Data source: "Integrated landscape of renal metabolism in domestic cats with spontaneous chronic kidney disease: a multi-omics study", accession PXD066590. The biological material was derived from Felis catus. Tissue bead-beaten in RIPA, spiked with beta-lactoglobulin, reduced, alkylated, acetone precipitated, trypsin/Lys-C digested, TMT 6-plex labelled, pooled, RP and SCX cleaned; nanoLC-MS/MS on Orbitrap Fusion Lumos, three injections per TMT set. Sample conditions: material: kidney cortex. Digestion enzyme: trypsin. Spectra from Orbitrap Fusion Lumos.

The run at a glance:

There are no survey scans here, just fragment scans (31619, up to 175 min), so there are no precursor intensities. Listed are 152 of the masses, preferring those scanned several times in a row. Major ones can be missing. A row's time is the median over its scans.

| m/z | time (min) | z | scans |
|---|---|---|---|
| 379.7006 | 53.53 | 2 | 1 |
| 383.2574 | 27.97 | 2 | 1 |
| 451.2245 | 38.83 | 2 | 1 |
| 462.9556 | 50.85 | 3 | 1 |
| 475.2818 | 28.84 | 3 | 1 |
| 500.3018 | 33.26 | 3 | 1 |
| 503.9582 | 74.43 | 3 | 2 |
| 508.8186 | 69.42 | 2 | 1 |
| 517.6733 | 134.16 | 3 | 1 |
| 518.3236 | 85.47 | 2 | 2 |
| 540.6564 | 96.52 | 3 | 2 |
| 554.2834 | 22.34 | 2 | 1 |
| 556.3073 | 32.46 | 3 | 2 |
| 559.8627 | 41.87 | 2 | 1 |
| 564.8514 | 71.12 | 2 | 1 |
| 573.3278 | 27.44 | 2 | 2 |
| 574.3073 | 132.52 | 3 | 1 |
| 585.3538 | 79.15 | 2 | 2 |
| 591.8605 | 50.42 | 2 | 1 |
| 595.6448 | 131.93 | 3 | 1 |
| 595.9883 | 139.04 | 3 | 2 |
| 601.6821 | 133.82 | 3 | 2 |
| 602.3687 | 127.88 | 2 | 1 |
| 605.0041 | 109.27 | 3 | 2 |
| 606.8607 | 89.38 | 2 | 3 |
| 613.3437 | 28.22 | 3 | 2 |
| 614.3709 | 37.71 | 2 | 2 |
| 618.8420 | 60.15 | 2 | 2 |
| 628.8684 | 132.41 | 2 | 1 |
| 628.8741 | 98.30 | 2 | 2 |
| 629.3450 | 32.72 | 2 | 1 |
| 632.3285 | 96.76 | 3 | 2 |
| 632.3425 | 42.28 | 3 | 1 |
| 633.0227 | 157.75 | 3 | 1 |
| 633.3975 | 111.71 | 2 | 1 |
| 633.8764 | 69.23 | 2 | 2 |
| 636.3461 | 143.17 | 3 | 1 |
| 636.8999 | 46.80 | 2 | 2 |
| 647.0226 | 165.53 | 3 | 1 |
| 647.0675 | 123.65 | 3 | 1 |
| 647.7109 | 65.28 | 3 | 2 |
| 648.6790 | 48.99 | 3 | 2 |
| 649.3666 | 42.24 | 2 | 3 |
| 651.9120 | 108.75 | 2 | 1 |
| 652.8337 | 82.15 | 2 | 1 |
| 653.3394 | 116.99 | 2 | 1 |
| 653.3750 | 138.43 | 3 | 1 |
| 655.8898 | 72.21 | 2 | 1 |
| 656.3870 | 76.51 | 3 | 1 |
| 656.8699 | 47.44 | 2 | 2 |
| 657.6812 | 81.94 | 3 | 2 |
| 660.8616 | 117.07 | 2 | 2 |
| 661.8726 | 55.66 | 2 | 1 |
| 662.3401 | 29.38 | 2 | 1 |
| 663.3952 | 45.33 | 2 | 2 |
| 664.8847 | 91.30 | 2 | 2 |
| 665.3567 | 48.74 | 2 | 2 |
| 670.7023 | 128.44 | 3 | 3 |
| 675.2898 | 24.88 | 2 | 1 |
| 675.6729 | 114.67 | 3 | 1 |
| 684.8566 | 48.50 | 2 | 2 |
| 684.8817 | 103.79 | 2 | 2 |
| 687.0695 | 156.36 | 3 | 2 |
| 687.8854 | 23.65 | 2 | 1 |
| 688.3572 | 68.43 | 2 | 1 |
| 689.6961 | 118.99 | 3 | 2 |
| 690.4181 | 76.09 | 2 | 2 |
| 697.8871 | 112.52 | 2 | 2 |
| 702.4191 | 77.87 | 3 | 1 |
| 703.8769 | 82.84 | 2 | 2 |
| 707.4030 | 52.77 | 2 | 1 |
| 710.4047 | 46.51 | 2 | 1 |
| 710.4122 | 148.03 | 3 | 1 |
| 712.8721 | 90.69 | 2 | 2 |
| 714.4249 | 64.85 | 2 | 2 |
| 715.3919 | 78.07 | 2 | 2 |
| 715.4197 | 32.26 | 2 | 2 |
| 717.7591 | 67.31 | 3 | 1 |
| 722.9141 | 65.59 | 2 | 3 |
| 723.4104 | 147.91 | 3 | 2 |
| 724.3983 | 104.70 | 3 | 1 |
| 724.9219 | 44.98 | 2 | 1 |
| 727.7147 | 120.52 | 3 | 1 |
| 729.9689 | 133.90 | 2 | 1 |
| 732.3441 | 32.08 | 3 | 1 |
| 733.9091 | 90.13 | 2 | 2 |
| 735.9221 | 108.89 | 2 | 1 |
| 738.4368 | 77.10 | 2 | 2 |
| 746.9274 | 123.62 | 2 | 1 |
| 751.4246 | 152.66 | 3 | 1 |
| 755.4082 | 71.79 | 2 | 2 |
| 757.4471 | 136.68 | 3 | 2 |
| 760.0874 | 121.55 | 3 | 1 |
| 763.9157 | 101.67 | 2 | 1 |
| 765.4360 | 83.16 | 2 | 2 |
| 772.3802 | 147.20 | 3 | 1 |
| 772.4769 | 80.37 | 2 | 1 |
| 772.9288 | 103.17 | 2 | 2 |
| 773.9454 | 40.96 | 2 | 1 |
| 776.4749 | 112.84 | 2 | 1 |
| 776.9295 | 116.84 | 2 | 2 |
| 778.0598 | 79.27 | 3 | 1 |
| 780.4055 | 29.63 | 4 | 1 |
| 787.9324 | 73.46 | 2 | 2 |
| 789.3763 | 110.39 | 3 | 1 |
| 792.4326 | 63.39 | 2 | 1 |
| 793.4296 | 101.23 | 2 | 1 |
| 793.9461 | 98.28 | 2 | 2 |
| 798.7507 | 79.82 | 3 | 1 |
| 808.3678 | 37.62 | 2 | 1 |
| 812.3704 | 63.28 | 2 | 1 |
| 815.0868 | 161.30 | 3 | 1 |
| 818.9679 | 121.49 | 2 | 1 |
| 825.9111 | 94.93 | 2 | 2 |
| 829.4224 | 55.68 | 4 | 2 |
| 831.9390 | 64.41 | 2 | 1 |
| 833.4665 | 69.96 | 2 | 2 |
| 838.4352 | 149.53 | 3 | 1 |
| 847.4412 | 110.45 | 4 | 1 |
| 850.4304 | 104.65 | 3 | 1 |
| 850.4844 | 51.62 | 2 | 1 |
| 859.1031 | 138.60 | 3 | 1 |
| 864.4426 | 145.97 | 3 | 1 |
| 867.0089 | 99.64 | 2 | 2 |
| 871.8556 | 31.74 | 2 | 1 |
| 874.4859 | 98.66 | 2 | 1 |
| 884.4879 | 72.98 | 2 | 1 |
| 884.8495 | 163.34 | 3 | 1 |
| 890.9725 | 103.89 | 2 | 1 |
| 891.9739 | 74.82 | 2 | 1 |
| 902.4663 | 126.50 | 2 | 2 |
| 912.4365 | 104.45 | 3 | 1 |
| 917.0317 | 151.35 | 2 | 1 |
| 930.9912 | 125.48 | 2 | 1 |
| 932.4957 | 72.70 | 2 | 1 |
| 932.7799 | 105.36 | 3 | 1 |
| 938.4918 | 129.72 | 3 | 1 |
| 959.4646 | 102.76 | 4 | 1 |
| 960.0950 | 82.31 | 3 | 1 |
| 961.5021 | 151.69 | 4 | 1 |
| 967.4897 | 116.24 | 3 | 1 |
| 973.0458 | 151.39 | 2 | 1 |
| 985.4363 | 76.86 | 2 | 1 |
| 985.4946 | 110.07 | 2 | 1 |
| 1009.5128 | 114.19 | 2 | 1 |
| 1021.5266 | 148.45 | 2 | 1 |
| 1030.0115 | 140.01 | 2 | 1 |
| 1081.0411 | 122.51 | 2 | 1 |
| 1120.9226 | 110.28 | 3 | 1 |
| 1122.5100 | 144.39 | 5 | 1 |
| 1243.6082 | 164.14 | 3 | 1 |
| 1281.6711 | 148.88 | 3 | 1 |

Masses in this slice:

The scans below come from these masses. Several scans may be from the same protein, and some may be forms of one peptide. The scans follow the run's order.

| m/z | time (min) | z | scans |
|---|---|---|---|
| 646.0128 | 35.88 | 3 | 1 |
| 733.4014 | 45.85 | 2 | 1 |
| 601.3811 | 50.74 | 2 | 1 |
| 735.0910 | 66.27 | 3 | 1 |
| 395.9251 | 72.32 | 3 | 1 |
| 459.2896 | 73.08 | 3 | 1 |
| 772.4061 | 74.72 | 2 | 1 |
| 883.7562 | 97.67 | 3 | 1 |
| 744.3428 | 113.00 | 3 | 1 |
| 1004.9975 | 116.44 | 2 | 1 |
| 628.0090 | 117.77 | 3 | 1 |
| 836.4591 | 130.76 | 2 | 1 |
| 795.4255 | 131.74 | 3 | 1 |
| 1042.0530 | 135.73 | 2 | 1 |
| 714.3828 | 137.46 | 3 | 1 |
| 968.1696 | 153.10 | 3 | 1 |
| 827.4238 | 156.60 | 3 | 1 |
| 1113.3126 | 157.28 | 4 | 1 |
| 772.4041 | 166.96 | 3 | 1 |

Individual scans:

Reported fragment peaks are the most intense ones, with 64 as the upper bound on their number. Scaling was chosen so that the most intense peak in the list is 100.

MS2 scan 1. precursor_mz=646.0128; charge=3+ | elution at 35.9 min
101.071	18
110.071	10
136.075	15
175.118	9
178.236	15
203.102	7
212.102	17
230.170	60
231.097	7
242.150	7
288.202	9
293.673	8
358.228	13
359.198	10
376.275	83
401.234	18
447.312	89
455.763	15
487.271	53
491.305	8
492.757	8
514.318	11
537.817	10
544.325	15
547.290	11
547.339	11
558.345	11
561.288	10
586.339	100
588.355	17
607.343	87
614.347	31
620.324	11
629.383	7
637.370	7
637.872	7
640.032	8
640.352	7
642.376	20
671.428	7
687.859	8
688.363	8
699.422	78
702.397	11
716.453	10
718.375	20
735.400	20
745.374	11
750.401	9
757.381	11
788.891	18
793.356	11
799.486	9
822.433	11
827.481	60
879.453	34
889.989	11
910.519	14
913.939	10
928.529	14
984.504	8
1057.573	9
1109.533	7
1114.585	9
Labelled peaks: 586.34 b3, 447.31 y2, 607.34 y3, 376.28 y1, 699.42 b4, 827.48 b5, 230.17 intact tag, 487.27 b2, 879.45 y6, 735.40 y4, 718.38 y4-17, 101.07 imm(Q), 928.53 b6, 910.52 b6-18, 358.23 b1, 558.35 a3, 822.43 y5, 1057.57 b7, 799.49 a5, 1114.59 b8, 671.43 a4, 242.15 LQ internal, 203.10 TE-28 internal, 231.10 TE internal
Possible peptides:
1) [TMT6plex]-QEVLQTEGSQC[Carbamidomethyl]AK[TMT6plex] [firm]

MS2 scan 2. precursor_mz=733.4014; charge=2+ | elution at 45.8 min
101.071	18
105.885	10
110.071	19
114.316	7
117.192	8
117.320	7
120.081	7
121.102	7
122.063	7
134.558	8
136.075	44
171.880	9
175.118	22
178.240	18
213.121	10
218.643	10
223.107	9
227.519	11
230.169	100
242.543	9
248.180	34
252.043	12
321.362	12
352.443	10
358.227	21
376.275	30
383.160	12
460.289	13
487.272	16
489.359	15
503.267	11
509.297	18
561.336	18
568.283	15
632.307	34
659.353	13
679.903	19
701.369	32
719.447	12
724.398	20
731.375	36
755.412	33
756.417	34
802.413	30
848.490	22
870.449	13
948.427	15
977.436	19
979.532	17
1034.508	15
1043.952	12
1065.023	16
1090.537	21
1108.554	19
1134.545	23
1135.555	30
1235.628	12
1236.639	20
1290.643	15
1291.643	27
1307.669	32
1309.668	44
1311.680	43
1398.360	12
Labelled peaks: 230.17 intact tag, 376.28 y1, 848.49 y5, 1090.54 b7, 358.23 b1, 724.40 precursor-18^2+, 977.44 b6, 101.07 imm(Q), 979.53 y6, 487.27 b2, 489.36 y2, 719.45 y4
Possible peptides:
1) [TMT6plex]-QEMETELK[TMT6plex] [firm]

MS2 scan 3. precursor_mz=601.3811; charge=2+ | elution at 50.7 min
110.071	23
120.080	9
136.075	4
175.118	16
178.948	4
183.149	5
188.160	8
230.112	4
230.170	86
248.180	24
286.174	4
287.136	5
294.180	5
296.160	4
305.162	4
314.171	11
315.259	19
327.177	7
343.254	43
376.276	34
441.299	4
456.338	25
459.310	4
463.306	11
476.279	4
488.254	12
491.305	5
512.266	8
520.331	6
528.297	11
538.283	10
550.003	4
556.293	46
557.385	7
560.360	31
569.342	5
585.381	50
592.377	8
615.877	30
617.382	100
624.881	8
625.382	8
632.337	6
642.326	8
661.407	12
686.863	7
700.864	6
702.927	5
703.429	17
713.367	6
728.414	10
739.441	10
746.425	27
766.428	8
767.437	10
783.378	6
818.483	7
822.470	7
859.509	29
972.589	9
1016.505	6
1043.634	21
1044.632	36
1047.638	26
Labelled peaks: 617.38 y4, 230.17 intact tag, 585.38 b3, 343.25 b1, 376.28 y1, 859.51 y6, 746.43 y5, 456.34 b2, 315.26 a1, 463.31 y2, 728.41 y5-18, 592.38 precursor-18^2+, 557.39 a3, 520.33 y3
Possible peptides:
1) [TMT6plex]-LIEPGSK[TMT6plex] [firm]

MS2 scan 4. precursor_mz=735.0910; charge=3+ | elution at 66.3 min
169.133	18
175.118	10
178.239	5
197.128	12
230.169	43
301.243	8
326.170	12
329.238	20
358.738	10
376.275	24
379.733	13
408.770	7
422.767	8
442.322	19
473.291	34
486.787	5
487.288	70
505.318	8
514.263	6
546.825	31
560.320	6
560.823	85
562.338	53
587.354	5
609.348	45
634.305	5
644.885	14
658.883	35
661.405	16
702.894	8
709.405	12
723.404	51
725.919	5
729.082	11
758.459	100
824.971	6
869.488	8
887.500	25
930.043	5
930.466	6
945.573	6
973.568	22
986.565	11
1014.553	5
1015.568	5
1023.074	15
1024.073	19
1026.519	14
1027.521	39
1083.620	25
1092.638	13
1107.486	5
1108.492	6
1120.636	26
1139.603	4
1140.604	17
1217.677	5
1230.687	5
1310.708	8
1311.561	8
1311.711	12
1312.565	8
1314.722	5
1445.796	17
Labelled peaks: 758.46 y5, 560.82 b5^2+, 487.29 b4^2+, 562.34 y3, 723.40 b8^2+, 609.35 b6^2+, 230.17 intact tag, 658.88 b7^2+, 1120.64 b5, 887.50 y6, 1083.62 y8, 376.28 y1, 973.57 b4, 169.13 PV-28 internal, 1445.80 b8, 661.41 y4, 1092.64 a5, 379.73 y5^2+, 326.17 PVE internal, 197.13 PV internal, 986.57 y7, 729.08 precursor-18^3+, 358.74 b2^2+, 505.32 y2, 422.77 b3^2+, 869.49 y6-18, 945.57 a4, 1230.69 y9
Possible peptides:
1) [TMT6plex]-K[TMT6plex]EQEFPVEPVGEK[TMT6plex] [firm]

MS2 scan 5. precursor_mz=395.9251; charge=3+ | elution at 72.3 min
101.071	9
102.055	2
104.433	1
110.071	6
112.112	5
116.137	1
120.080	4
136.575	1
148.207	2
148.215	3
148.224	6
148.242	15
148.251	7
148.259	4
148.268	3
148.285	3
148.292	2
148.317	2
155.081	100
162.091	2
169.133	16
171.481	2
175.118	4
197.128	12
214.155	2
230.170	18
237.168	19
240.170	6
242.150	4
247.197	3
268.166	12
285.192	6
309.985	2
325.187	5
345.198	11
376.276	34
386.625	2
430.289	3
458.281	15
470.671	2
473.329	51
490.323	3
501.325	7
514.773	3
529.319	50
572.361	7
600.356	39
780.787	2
Labelled peaks: 473.33 y2, 529.32 b3, 600.36 b4, 376.28 y1, 237.17 y2^2+, 230.17 intact tag, 458.28 b2, 345.20 b1, 501.33 a3, 572.36 a4, 430.29 a2
Possible peptides:
1) [TMT6plex]-DLAAIPK[TMT6plex] [good]
2) [TMT6plex]-DLAALPK[TMT6plex] [speculative]
Mass alone cannot separate the I and L versions.

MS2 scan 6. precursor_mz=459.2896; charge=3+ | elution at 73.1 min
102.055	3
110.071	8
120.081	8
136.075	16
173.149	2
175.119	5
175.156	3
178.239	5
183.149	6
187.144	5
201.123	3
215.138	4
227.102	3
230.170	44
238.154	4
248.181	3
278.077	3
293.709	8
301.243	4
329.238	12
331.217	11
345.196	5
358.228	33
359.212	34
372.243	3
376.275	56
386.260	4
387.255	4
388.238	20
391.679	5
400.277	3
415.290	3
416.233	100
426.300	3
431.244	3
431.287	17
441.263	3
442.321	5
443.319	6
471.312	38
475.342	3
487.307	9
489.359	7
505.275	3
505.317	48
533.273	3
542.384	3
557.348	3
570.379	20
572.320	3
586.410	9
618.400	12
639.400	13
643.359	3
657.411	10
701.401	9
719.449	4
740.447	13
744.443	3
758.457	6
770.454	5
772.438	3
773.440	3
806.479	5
Labelled peaks: 376.28 y1, 505.32 y2, 230.17 intact tag, 471.31 b2, 358.23 b1, 570.38 b3, 639.40 b4-18, 740.45 b5-18, 618.40 y3, 657.41 b4, 487.31 y2-18, 758.46 b5, 443.32 a2, 806.48 y5, 719.45 y4, 102.06 imm(E), 542.38 a3
Possible peptides:
1) [TMT6plex]-QLVSTLEK[TMT6plex] [firm]

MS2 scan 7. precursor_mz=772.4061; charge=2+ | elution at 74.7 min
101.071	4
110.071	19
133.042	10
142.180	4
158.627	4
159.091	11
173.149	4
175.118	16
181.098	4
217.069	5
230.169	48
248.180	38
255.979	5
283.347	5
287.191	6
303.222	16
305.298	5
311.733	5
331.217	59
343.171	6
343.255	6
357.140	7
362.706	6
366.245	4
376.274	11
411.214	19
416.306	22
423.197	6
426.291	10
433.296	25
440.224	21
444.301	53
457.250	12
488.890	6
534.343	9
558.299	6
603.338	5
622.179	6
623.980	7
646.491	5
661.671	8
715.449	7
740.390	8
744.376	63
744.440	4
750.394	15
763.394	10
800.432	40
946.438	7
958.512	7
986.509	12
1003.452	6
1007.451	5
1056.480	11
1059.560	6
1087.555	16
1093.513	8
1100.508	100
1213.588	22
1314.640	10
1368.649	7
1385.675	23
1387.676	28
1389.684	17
Labelled peaks: 1100.51 y10, 744.38 y6, 331.22 b1, 444.30 b2, 230.17 intact tag, 800.43 b6, 1213.59 y11, 416.31 a2, 440.22 y4-17, 303.22 a1, 1087.56 b8, 175.12 y1, 986.51 b7, 457.25 y4, 159.09 imm(W), 763.39 precursor-18^2+, 426.29 b2-18, 958.51 a7, 946.44 y8, 357.14 PGSD internal, 1003.45 y9, 343.17 y3-17, 558.30 y5, 1059.56 a8
Possible peptides:
1) [TMT6plex]-TLPGSDWTPNAR [firm]

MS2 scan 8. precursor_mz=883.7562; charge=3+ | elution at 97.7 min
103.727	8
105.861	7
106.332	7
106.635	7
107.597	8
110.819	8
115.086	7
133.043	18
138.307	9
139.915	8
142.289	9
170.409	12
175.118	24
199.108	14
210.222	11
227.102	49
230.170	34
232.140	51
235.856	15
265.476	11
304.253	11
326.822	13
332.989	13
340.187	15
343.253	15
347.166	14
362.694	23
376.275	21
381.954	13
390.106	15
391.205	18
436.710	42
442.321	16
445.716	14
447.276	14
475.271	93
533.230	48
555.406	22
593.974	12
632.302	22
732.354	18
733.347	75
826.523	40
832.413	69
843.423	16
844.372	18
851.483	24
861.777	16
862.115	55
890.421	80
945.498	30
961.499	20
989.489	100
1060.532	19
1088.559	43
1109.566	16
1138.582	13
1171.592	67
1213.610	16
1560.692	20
Labelled peaks: 989.49 b8, 475.27 b3, 890.42 b7, 733.35 y7, 832.41 y8, 1171.59 y11, 232.14 y2, 227.10 PE internal, 533.23 y5, 1088.56 b9, 230.17 intact tag, 945.50 y9, 175.12 y1, 632.30 y6, 961.50 a8, 1560.69 y14, 732.35 b5, 133.04 imm(C(cam)), 340.19 PEI internal, 390.11 C[Carbamidomethyl]DN internal, 199.11 PE-28 internal, 447.28 a3, 347.17 y3
Possible peptides:
1) [TMT6plex]-SSAPC[Carbamidomethyl]TGVVC[Carbamidomethyl]DNPEIVTVGEDGR with an M+1 precursor [firm]

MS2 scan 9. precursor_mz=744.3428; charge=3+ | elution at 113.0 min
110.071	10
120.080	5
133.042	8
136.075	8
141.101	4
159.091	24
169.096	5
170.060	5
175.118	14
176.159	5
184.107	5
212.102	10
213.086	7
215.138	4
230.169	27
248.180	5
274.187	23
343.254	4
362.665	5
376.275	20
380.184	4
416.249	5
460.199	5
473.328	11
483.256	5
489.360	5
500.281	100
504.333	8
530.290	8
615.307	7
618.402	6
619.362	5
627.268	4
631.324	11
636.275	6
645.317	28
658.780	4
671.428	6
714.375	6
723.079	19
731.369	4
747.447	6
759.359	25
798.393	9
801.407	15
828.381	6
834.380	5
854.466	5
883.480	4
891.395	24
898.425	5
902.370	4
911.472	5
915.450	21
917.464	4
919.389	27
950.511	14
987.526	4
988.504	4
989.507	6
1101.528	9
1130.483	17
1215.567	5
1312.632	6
Labelled peaks: 500.28 y4, 645.32 b3, 230.17 intact tag, 919.39 b5, 759.36 b4, 159.09 imm(W), 891.40 a5, 274.19 y2, 915.45 y8, 1130.48 b7, 801.41 y7, 175.12 y1, 212.10 PN internal, 1101.53 y9, 133.04 imm(C(cam)), 530.29 b2, 213.09 DP internal, 615.31 y5, 714.38 y6, 1312.63 y11, 1215.57 y10, 416.25 b1, 184.11 PN-28 internal, 898.43 y8-17, 483.26 y4-17, 731.37 a4, 902.37 b5-17
Possible peptides:
1) [TMT6plex]-WNDNC[Carbamidomethyl]PNWNSVDPEVR [firm]

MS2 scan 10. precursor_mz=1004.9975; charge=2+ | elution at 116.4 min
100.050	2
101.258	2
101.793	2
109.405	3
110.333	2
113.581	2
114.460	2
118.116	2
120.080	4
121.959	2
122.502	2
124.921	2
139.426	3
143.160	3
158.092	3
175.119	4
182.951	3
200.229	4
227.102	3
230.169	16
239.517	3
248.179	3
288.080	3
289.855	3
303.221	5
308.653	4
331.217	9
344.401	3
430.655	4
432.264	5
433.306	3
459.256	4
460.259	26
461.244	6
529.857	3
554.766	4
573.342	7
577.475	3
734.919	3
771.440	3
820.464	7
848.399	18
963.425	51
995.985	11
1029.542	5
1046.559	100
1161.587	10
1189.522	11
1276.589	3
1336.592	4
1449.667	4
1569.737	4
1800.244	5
Labelled peaks: 1046.56 y10, 963.43 b6, 460.26 b2, 848.40 b5, 230.17 intact tag, 1189.52 b8, 995.99 precursor-18^2+, 1161.59 y11, 331.22 b1, 820.46 y8, 573.34 b3, 461.24 y5, 432.26 a2, 1029.54 y10-17, 303.22 a1, 120.08 imm(F), 1336.59 b9, 1449.67 b10, 175.12 y1, 227.10 PE internal, 158.09 y1-17
Possible peptides:
1) [TMT6plex]-TEIC[Carbamidomethyl]DDPEFIVGGATR [firm]

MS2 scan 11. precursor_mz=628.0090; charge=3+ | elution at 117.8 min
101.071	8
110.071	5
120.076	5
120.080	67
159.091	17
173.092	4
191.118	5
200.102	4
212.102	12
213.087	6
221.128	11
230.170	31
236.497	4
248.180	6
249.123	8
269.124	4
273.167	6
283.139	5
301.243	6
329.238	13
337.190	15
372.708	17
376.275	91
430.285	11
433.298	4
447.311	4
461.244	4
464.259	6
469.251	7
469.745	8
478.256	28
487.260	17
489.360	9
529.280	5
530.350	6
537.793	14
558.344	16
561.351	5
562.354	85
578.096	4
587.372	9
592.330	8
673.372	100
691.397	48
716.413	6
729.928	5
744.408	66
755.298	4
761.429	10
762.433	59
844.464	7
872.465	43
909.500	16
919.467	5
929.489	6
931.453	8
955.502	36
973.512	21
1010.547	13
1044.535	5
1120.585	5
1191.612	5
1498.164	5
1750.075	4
Labelled peaks: 673.37 b4, 376.28 y1, 562.35 y2, 120.08 imm(F), 744.41 b5, 762.43 y4, 691.40 y3, 872.47 b6, 955.50 b7-18, 230.17 intact tag, 973.51 b7, 159.09 imm(W), 558.34 b3, 909.50 y5, 329.24 b1, 1010.55 y6, 221.13 TF-28 internal, 430.29 b2, 249.12 TF internal, 101.07 imm(Q), 301.24 a1, 716.41 a5, 530.35 a3, 273.17 y2-17^2+, 1191.61 b9, 1120.59 b8, 200.10 AQ internal
Possible peptides:
1) [TMT6plex]-VTQDAQTFAEWK[TMT6plex] [firm]

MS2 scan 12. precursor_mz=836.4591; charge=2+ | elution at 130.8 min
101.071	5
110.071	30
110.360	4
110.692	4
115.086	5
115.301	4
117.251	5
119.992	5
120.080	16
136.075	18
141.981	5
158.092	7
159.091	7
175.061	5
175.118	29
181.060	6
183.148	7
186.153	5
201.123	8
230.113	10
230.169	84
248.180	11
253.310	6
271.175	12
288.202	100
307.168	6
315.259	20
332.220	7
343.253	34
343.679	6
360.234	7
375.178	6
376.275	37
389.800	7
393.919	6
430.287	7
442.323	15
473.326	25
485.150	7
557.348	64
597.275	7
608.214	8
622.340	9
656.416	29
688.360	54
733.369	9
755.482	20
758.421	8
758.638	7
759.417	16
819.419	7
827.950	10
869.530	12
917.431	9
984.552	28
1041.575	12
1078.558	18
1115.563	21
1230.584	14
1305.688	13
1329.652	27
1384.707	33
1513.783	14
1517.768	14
Labelled peaks: 288.20 y2, 230.17 intact tag, 557.35 b3, 688.36 y6, 343.25 b1, 1384.71 b11, 656.42 b4, 175.12 y1, 984.55 b7, 1329.65 y12, 1115.56 y10, 315.26 a1, 755.48 b5, 442.32 b2, 1230.58 y11, 1041.58 b8, 271.18 y2-17, 869.53 b6, 827.95 precursor-17^2+, 917.43 y8, 158.09 y1-17
Possible peptides:
1) [TMT6plex]-LVDVVNDGVEDLR [firm]

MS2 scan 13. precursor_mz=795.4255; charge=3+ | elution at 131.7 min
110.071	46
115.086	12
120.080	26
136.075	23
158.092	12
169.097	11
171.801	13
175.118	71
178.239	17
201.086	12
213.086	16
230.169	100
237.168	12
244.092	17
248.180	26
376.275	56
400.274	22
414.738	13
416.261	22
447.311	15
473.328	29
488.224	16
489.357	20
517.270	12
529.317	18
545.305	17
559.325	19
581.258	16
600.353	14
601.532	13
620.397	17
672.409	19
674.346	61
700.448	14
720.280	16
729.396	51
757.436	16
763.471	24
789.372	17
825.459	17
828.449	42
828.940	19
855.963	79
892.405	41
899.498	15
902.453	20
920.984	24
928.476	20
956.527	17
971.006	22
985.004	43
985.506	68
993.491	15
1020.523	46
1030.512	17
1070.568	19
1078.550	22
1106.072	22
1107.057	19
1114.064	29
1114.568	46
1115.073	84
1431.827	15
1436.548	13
Labelled peaks: 230.17 intact tag, 855.96 b14^2+, 175.12 y1, 985.51 b16^2+ 13C, 674.35 y6, 729.40 b5, 1020.52 b17^2+, 985.00 b16^2+, 416.26 y4, 400.27 b2, 928.48 y17^2+, 902.45 y8, 529.32 b3, 1030.51 y9, 789.37 y7, 956.53 b8, 545.31 y5, 899.50 b7, 600.35 b4, 158.09 y1-17
Possible peptides:
1) [TMT6plex]-GLEAEVAGLREQLDEEAVAR [firm]

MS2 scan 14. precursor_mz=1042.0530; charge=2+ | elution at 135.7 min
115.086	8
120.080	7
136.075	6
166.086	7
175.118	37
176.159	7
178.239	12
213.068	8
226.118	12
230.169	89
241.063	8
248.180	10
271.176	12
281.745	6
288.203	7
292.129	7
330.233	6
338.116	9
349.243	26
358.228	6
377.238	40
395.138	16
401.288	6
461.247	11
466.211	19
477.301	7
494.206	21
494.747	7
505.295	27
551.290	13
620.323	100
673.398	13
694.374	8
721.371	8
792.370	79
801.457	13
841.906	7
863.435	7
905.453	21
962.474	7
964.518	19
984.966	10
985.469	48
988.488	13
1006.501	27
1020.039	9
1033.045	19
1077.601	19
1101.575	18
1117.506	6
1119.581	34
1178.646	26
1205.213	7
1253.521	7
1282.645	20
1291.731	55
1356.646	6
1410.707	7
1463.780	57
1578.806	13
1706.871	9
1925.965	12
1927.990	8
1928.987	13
Labelled peaks: 620.32 b3, 230.17 intact tag, 792.37 b5, 1463.78 y13, 1291.73 y11, 377.24 b1, 175.12 y1, 1119.58 b8, 1006.50 b7, 505.30 b2, 1178.65 y10, 349.24 a1, 905.45 b6, 1282.65 b9, 964.52 y8, 1077.60 y9, 1033.05 precursor-18^2+, 1101.58 b8-18, 988.49 b7-18, 673.40 y6, 1578.81 y14, 801.46 y7, 271.18 y2-17, 1706.87 y15, 120.08 imm(F), 1410.71 b10, 288.20 y2, 477.30 a2, 292.13 YQ internal, 401.29 y3, 136.08 imm(Y)
Possible peptides:
1) [TMT6plex]-FQDGDLTLYQSNAILR [firm]

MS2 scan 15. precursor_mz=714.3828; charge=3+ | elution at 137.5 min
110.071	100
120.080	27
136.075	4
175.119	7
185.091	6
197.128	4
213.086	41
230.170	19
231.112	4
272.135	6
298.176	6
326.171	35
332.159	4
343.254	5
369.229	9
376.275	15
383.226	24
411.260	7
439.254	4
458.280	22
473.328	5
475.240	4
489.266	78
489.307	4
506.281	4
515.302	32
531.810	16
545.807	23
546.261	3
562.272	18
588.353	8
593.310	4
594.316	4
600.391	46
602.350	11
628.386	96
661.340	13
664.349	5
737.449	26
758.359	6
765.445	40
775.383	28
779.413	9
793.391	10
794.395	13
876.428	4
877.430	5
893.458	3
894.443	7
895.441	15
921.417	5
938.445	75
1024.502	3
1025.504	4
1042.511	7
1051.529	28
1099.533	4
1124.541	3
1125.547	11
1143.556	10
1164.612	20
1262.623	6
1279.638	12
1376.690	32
Labelled peaks: 110.07 imm(H), 628.39 b4, 489.27 b7^2+, 938.45 y7, 600.39 a4, 213.09 PD internal, 765.45 b5, 326.17 PDL internal, 515.30 b3, 1376.69 y11, 775.38 y6, 1051.53 y8, 737.45 a5, 383.23 b5^2+, 545.81 b8^2+, 458.28 b2, 1164.61 y9, 230.17 intact tag, 562.27 y4, 661.34 y5, 1279.64 y10, 602.35 b9^2+, 175.12 y1, 185.09 PD-28 internal, 272.14 y2-17, 758.36 y6-17, 1262.62 y10-17, 343.25 b1, 921.42 y7-17, 475.24 y3, 439.25 PDLI internal, 136.08 imm(Y)
Possible peptides:
1) [TMT6plex]-LDGLHPDLIYNVSWNR [firm]

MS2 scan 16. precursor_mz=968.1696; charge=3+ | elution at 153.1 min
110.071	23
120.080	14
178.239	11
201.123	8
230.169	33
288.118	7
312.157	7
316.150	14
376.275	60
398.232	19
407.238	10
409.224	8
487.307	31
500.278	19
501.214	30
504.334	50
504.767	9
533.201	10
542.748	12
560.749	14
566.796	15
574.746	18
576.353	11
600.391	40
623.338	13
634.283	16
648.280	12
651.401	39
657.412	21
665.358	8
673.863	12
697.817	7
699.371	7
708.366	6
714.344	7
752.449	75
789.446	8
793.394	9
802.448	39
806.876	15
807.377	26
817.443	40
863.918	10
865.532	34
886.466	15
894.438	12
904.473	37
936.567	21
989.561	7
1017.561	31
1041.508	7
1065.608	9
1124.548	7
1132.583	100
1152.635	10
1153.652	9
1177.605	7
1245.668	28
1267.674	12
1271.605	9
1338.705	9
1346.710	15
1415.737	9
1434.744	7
Labelled peaks: 1132.58 b9, 752.45 y4, 376.28 y1, 504.33 y2, 817.44 b6, 600.39 b4, 651.40 y3, 904.47 b7, 865.53 y5, 230.17 intact tag, 1017.56 b8, 487.31 b3, 1245.67 b10, 936.57 y6, 657.41 b5, 886.47 b7-18, 1346.71 b11, 316.15 SID internal, 120.08 imm(F), 1267.67 y9, 1152.64 y8, 1415.74 b12-18, 1338.71 y10, 1065.61 y7, 789.45 a6, 201.12 SL internal, 989.56 a8, 288.12 SEA internal
Possible peptides:
1) [TMT6plex]-GSLLGC[Carbamidomethyl]SIDITSMADSEAITFQK[TMT6plex] [firm]

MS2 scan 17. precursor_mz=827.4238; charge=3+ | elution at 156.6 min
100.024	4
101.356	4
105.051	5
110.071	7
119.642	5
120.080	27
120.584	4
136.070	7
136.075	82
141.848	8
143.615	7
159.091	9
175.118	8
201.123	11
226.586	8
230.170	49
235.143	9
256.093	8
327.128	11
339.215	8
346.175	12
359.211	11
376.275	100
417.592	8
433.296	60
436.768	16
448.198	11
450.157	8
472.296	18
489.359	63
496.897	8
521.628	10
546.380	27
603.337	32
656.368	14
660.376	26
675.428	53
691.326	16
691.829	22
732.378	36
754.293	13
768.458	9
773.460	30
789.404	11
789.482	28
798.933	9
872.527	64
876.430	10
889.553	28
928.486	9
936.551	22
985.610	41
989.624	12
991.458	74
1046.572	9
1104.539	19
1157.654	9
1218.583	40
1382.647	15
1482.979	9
Labelled peaks: 376.28 y1, 136.08 imm(Y), 991.46 b7, 489.36 y2, 230.17 intact tag, 1218.58 b9, 732.38 b4, 603.34 b3, 789.48 y4, 120.08 imm(F), 936.55 y5, 1104.54 b8, 472.30 b2, 448.20 FNW internal, 789.40 b5, 359.21 b1, 876.43 b6, 159.09 imm(W)
Possible peptides:
1) [TMT6plex]-ELMEGSDLNYYFNWIK[TMT6plex] [firm]

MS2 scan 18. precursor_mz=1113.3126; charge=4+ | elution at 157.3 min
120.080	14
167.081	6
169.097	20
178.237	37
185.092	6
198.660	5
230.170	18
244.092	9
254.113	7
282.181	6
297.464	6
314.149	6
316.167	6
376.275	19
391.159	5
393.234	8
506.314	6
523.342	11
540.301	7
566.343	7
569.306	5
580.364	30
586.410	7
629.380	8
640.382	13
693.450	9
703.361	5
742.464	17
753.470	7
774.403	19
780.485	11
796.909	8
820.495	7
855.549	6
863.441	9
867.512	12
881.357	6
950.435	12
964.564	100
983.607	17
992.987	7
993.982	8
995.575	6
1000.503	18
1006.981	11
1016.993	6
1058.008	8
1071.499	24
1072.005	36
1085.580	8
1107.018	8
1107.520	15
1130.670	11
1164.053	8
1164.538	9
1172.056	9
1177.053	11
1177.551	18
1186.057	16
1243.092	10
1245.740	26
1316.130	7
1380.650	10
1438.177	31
Labelled peaks: 964.56 y7, 1072.01 b15^2+ 13C, 580.36 y3, 1245.74 y10, 1071.50 b15^2+, 169.10 PA internal, 376.28 y1, 1177.55 b18-17^2+, 230.17 intact tag, 1186.06 b18^2+, 1107.52 b16^2+ 13C, 120.08 imm(F), 867.51 y6, 950.44 b13^2+, 1006.98 b14^2+, 1130.67 y9-18, 780.49 y5, 523.34 y2, 1177.05 b18-18^2+, 863.44 b5, 244.09 QD internal, 693.45 y4, 393.23 b1, 796.91 b11-18^2+, 1107.02 b16^2+, 1316.13 b20^2+, 316.17 FPA internal, 506.31 b2, 167.08 PS-18 internal, 185.09 PS internal, 282.18 PAI internal, 391.16 FQD internal
Possible peptides:
1) [TMT6plex]-YLNQDYEALRDEC[Carbamidomethyl]LEAGTLFQDPSFPAIPSSLGFK[TMT6plex] [firm]

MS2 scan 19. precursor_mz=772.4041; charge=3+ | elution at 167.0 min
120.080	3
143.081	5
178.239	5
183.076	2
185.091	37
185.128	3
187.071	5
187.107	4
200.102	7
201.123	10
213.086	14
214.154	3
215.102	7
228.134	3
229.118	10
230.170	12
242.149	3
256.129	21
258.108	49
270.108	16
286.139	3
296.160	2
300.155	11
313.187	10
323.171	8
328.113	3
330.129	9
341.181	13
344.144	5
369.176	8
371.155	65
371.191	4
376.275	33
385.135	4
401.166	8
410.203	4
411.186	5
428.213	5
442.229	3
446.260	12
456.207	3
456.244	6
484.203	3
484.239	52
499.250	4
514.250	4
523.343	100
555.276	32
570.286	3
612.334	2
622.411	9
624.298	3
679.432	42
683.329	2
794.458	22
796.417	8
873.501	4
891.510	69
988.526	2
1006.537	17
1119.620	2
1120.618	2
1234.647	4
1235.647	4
Labelled peaks: 523.34 y2, 891.51 y6, 371.16 b4, 484.24 b5, 258.11 AAD internal, 679.43 y4, 185.09 b2, 376.28 y1, 555.28 b6, 794.46 y5, 256.13 b3, 1006.54 y7, 270.11 PDG internal, 213.09 DP internal, 446.26 y6^2+, 230.17 intact tag, 300.16 ADL internal, 229.12 DL internal, 313.19 LAQ internal, 201.12 DL-28 internal, 330.13 DVD internal, 622.41 y3, 401.17 ADVD internal, 796.42 b8, 369.18 PDGV internal, 200.10 AQ internal, 215.10 DV internal, 456.24 a5, 428.21 DLAQ internal, 143.08 AA internal, 187.07 AD internal, 344.14 DID internal, 187.11 DV-28 internal, 1235.65 y9 13C, 371.19 AADL internal, 385.14 DPDG internal, 1234.65 y9, 873.50 y6-18, 185.13 LA internal, 328.11 DPD internal, 286.14 ADV internal, 228.13 a3, 214.15 QI-28 internal, 120.08 imm(F), 242.15 QI internal, 1120.62 y8 13C, 1119.62 y8, 988.53 y7-18, 683.33 b7
Possible peptides:
1) [Acetyl]-AAADLAQIADVDIDPDGVFK[TMT6plex] [firm]

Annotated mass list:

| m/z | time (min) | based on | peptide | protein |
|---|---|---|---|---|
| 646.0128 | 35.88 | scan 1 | [TMT6plex]-QEVLQTEGSQC[Carbamidomethyl]AK[TMT6plex] | ATP6V1H |
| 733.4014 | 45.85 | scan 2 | [TMT6plex]-QEMETELK[TMT6plex] | NUDT13 |
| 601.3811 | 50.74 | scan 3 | [TMT6plex]-LIEPGSK[TMT6plex] | SWAP70 |
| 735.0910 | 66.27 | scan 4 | [TMT6plex]-K[TMT6plex]EQEFPVEPVGEK[TMT6plex] | ROCK2 |
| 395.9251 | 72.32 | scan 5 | [TMT6plex]-DLAAIPK[TMT6plex] | ABLIM1 |
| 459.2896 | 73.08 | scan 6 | [TMT6plex]-QLVSTLEK[TMT6plex] | MYH14 |
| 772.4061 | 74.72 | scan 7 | [TMT6plex]-TLPGSDWTPNAR | MARS1 |
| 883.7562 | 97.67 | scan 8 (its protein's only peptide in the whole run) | [TMT6plex]-SSAPC[Carbamidomethyl]TGVVC[Carbamidomethyl]DNPEIVTVGEDGR with an M+1 precursor | NUP43 (rests on one peptide) |
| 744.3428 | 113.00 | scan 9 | [TMT6plex]-WNDNC[Carbamidomethyl]PNWNSVDPEVR | CAPN2 |
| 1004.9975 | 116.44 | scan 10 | [TMT6plex]-TEIC[Carbamidomethyl]DDPEFIVGGATR | CAPN2 |
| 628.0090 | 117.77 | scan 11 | [TMT6plex]-VTQDAQTFAEWK[TMT6plex] | NAGA |
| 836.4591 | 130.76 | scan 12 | [TMT6plex]-LVDVVNDGVEDLR | GSTP1 |
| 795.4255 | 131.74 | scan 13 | [TMT6plex]-GLEAEVAGLREQLDEEAVAR | MYH14 |
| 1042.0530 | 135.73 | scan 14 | [TMT6plex]-FQDGDLTLYQSNAILR | GSTP1 |
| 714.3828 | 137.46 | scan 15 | [TMT6plex]-LDGLHPDLIYNVSWNR | CORO1B |
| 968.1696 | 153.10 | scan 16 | [TMT6plex]-GSLLGC[Carbamidomethyl]SIDITSMADSEAITFQK[TMT6plex] | CAPN2 |
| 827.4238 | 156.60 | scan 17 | [TMT6plex]-ELMEGSDLNYYFNWIK[TMT6plex] | ATP6V1H |
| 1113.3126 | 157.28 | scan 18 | [TMT6plex]-YLNQDYEALRDEC[Carbamidomethyl]LEAGTLFQDPSFPAIPSSLGFK[TMT6plex] | CAPN2 |
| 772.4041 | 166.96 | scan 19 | [Acetyl]-AAADLAQIADVDIDPDGVFK[TMT6plex] | PHPT1 |

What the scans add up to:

- Scans 1 and 17: 2 peptides of V-type proton ATPase subunit H (ATP6V1H, A0ABI7XEG8). These scans cover residues 63-75 and 154-169 of its 483 residues.
- Scans 6 and 13: 2 peptides of Myosin heavy chain 14 (MYH14, A0ABI8A7B1). These scans cover residues 1308-1327 and 1409-1416 of its 1949 residues.
- Scans 9, 10, 16 and 18: 4 peptides of Calpain-2 catalytic subunit (CAPN2, A0ABI7WJN4). These scans cover residues 27-61, 79-94, 235-257 and 297-312 of its 804 residues.
- Scans 12 and 14: 2 peptides of glutathione transferase (GSTP1, A0ABI7Z468). These scans cover residues 284-299 and 317-329 of its 438 residues.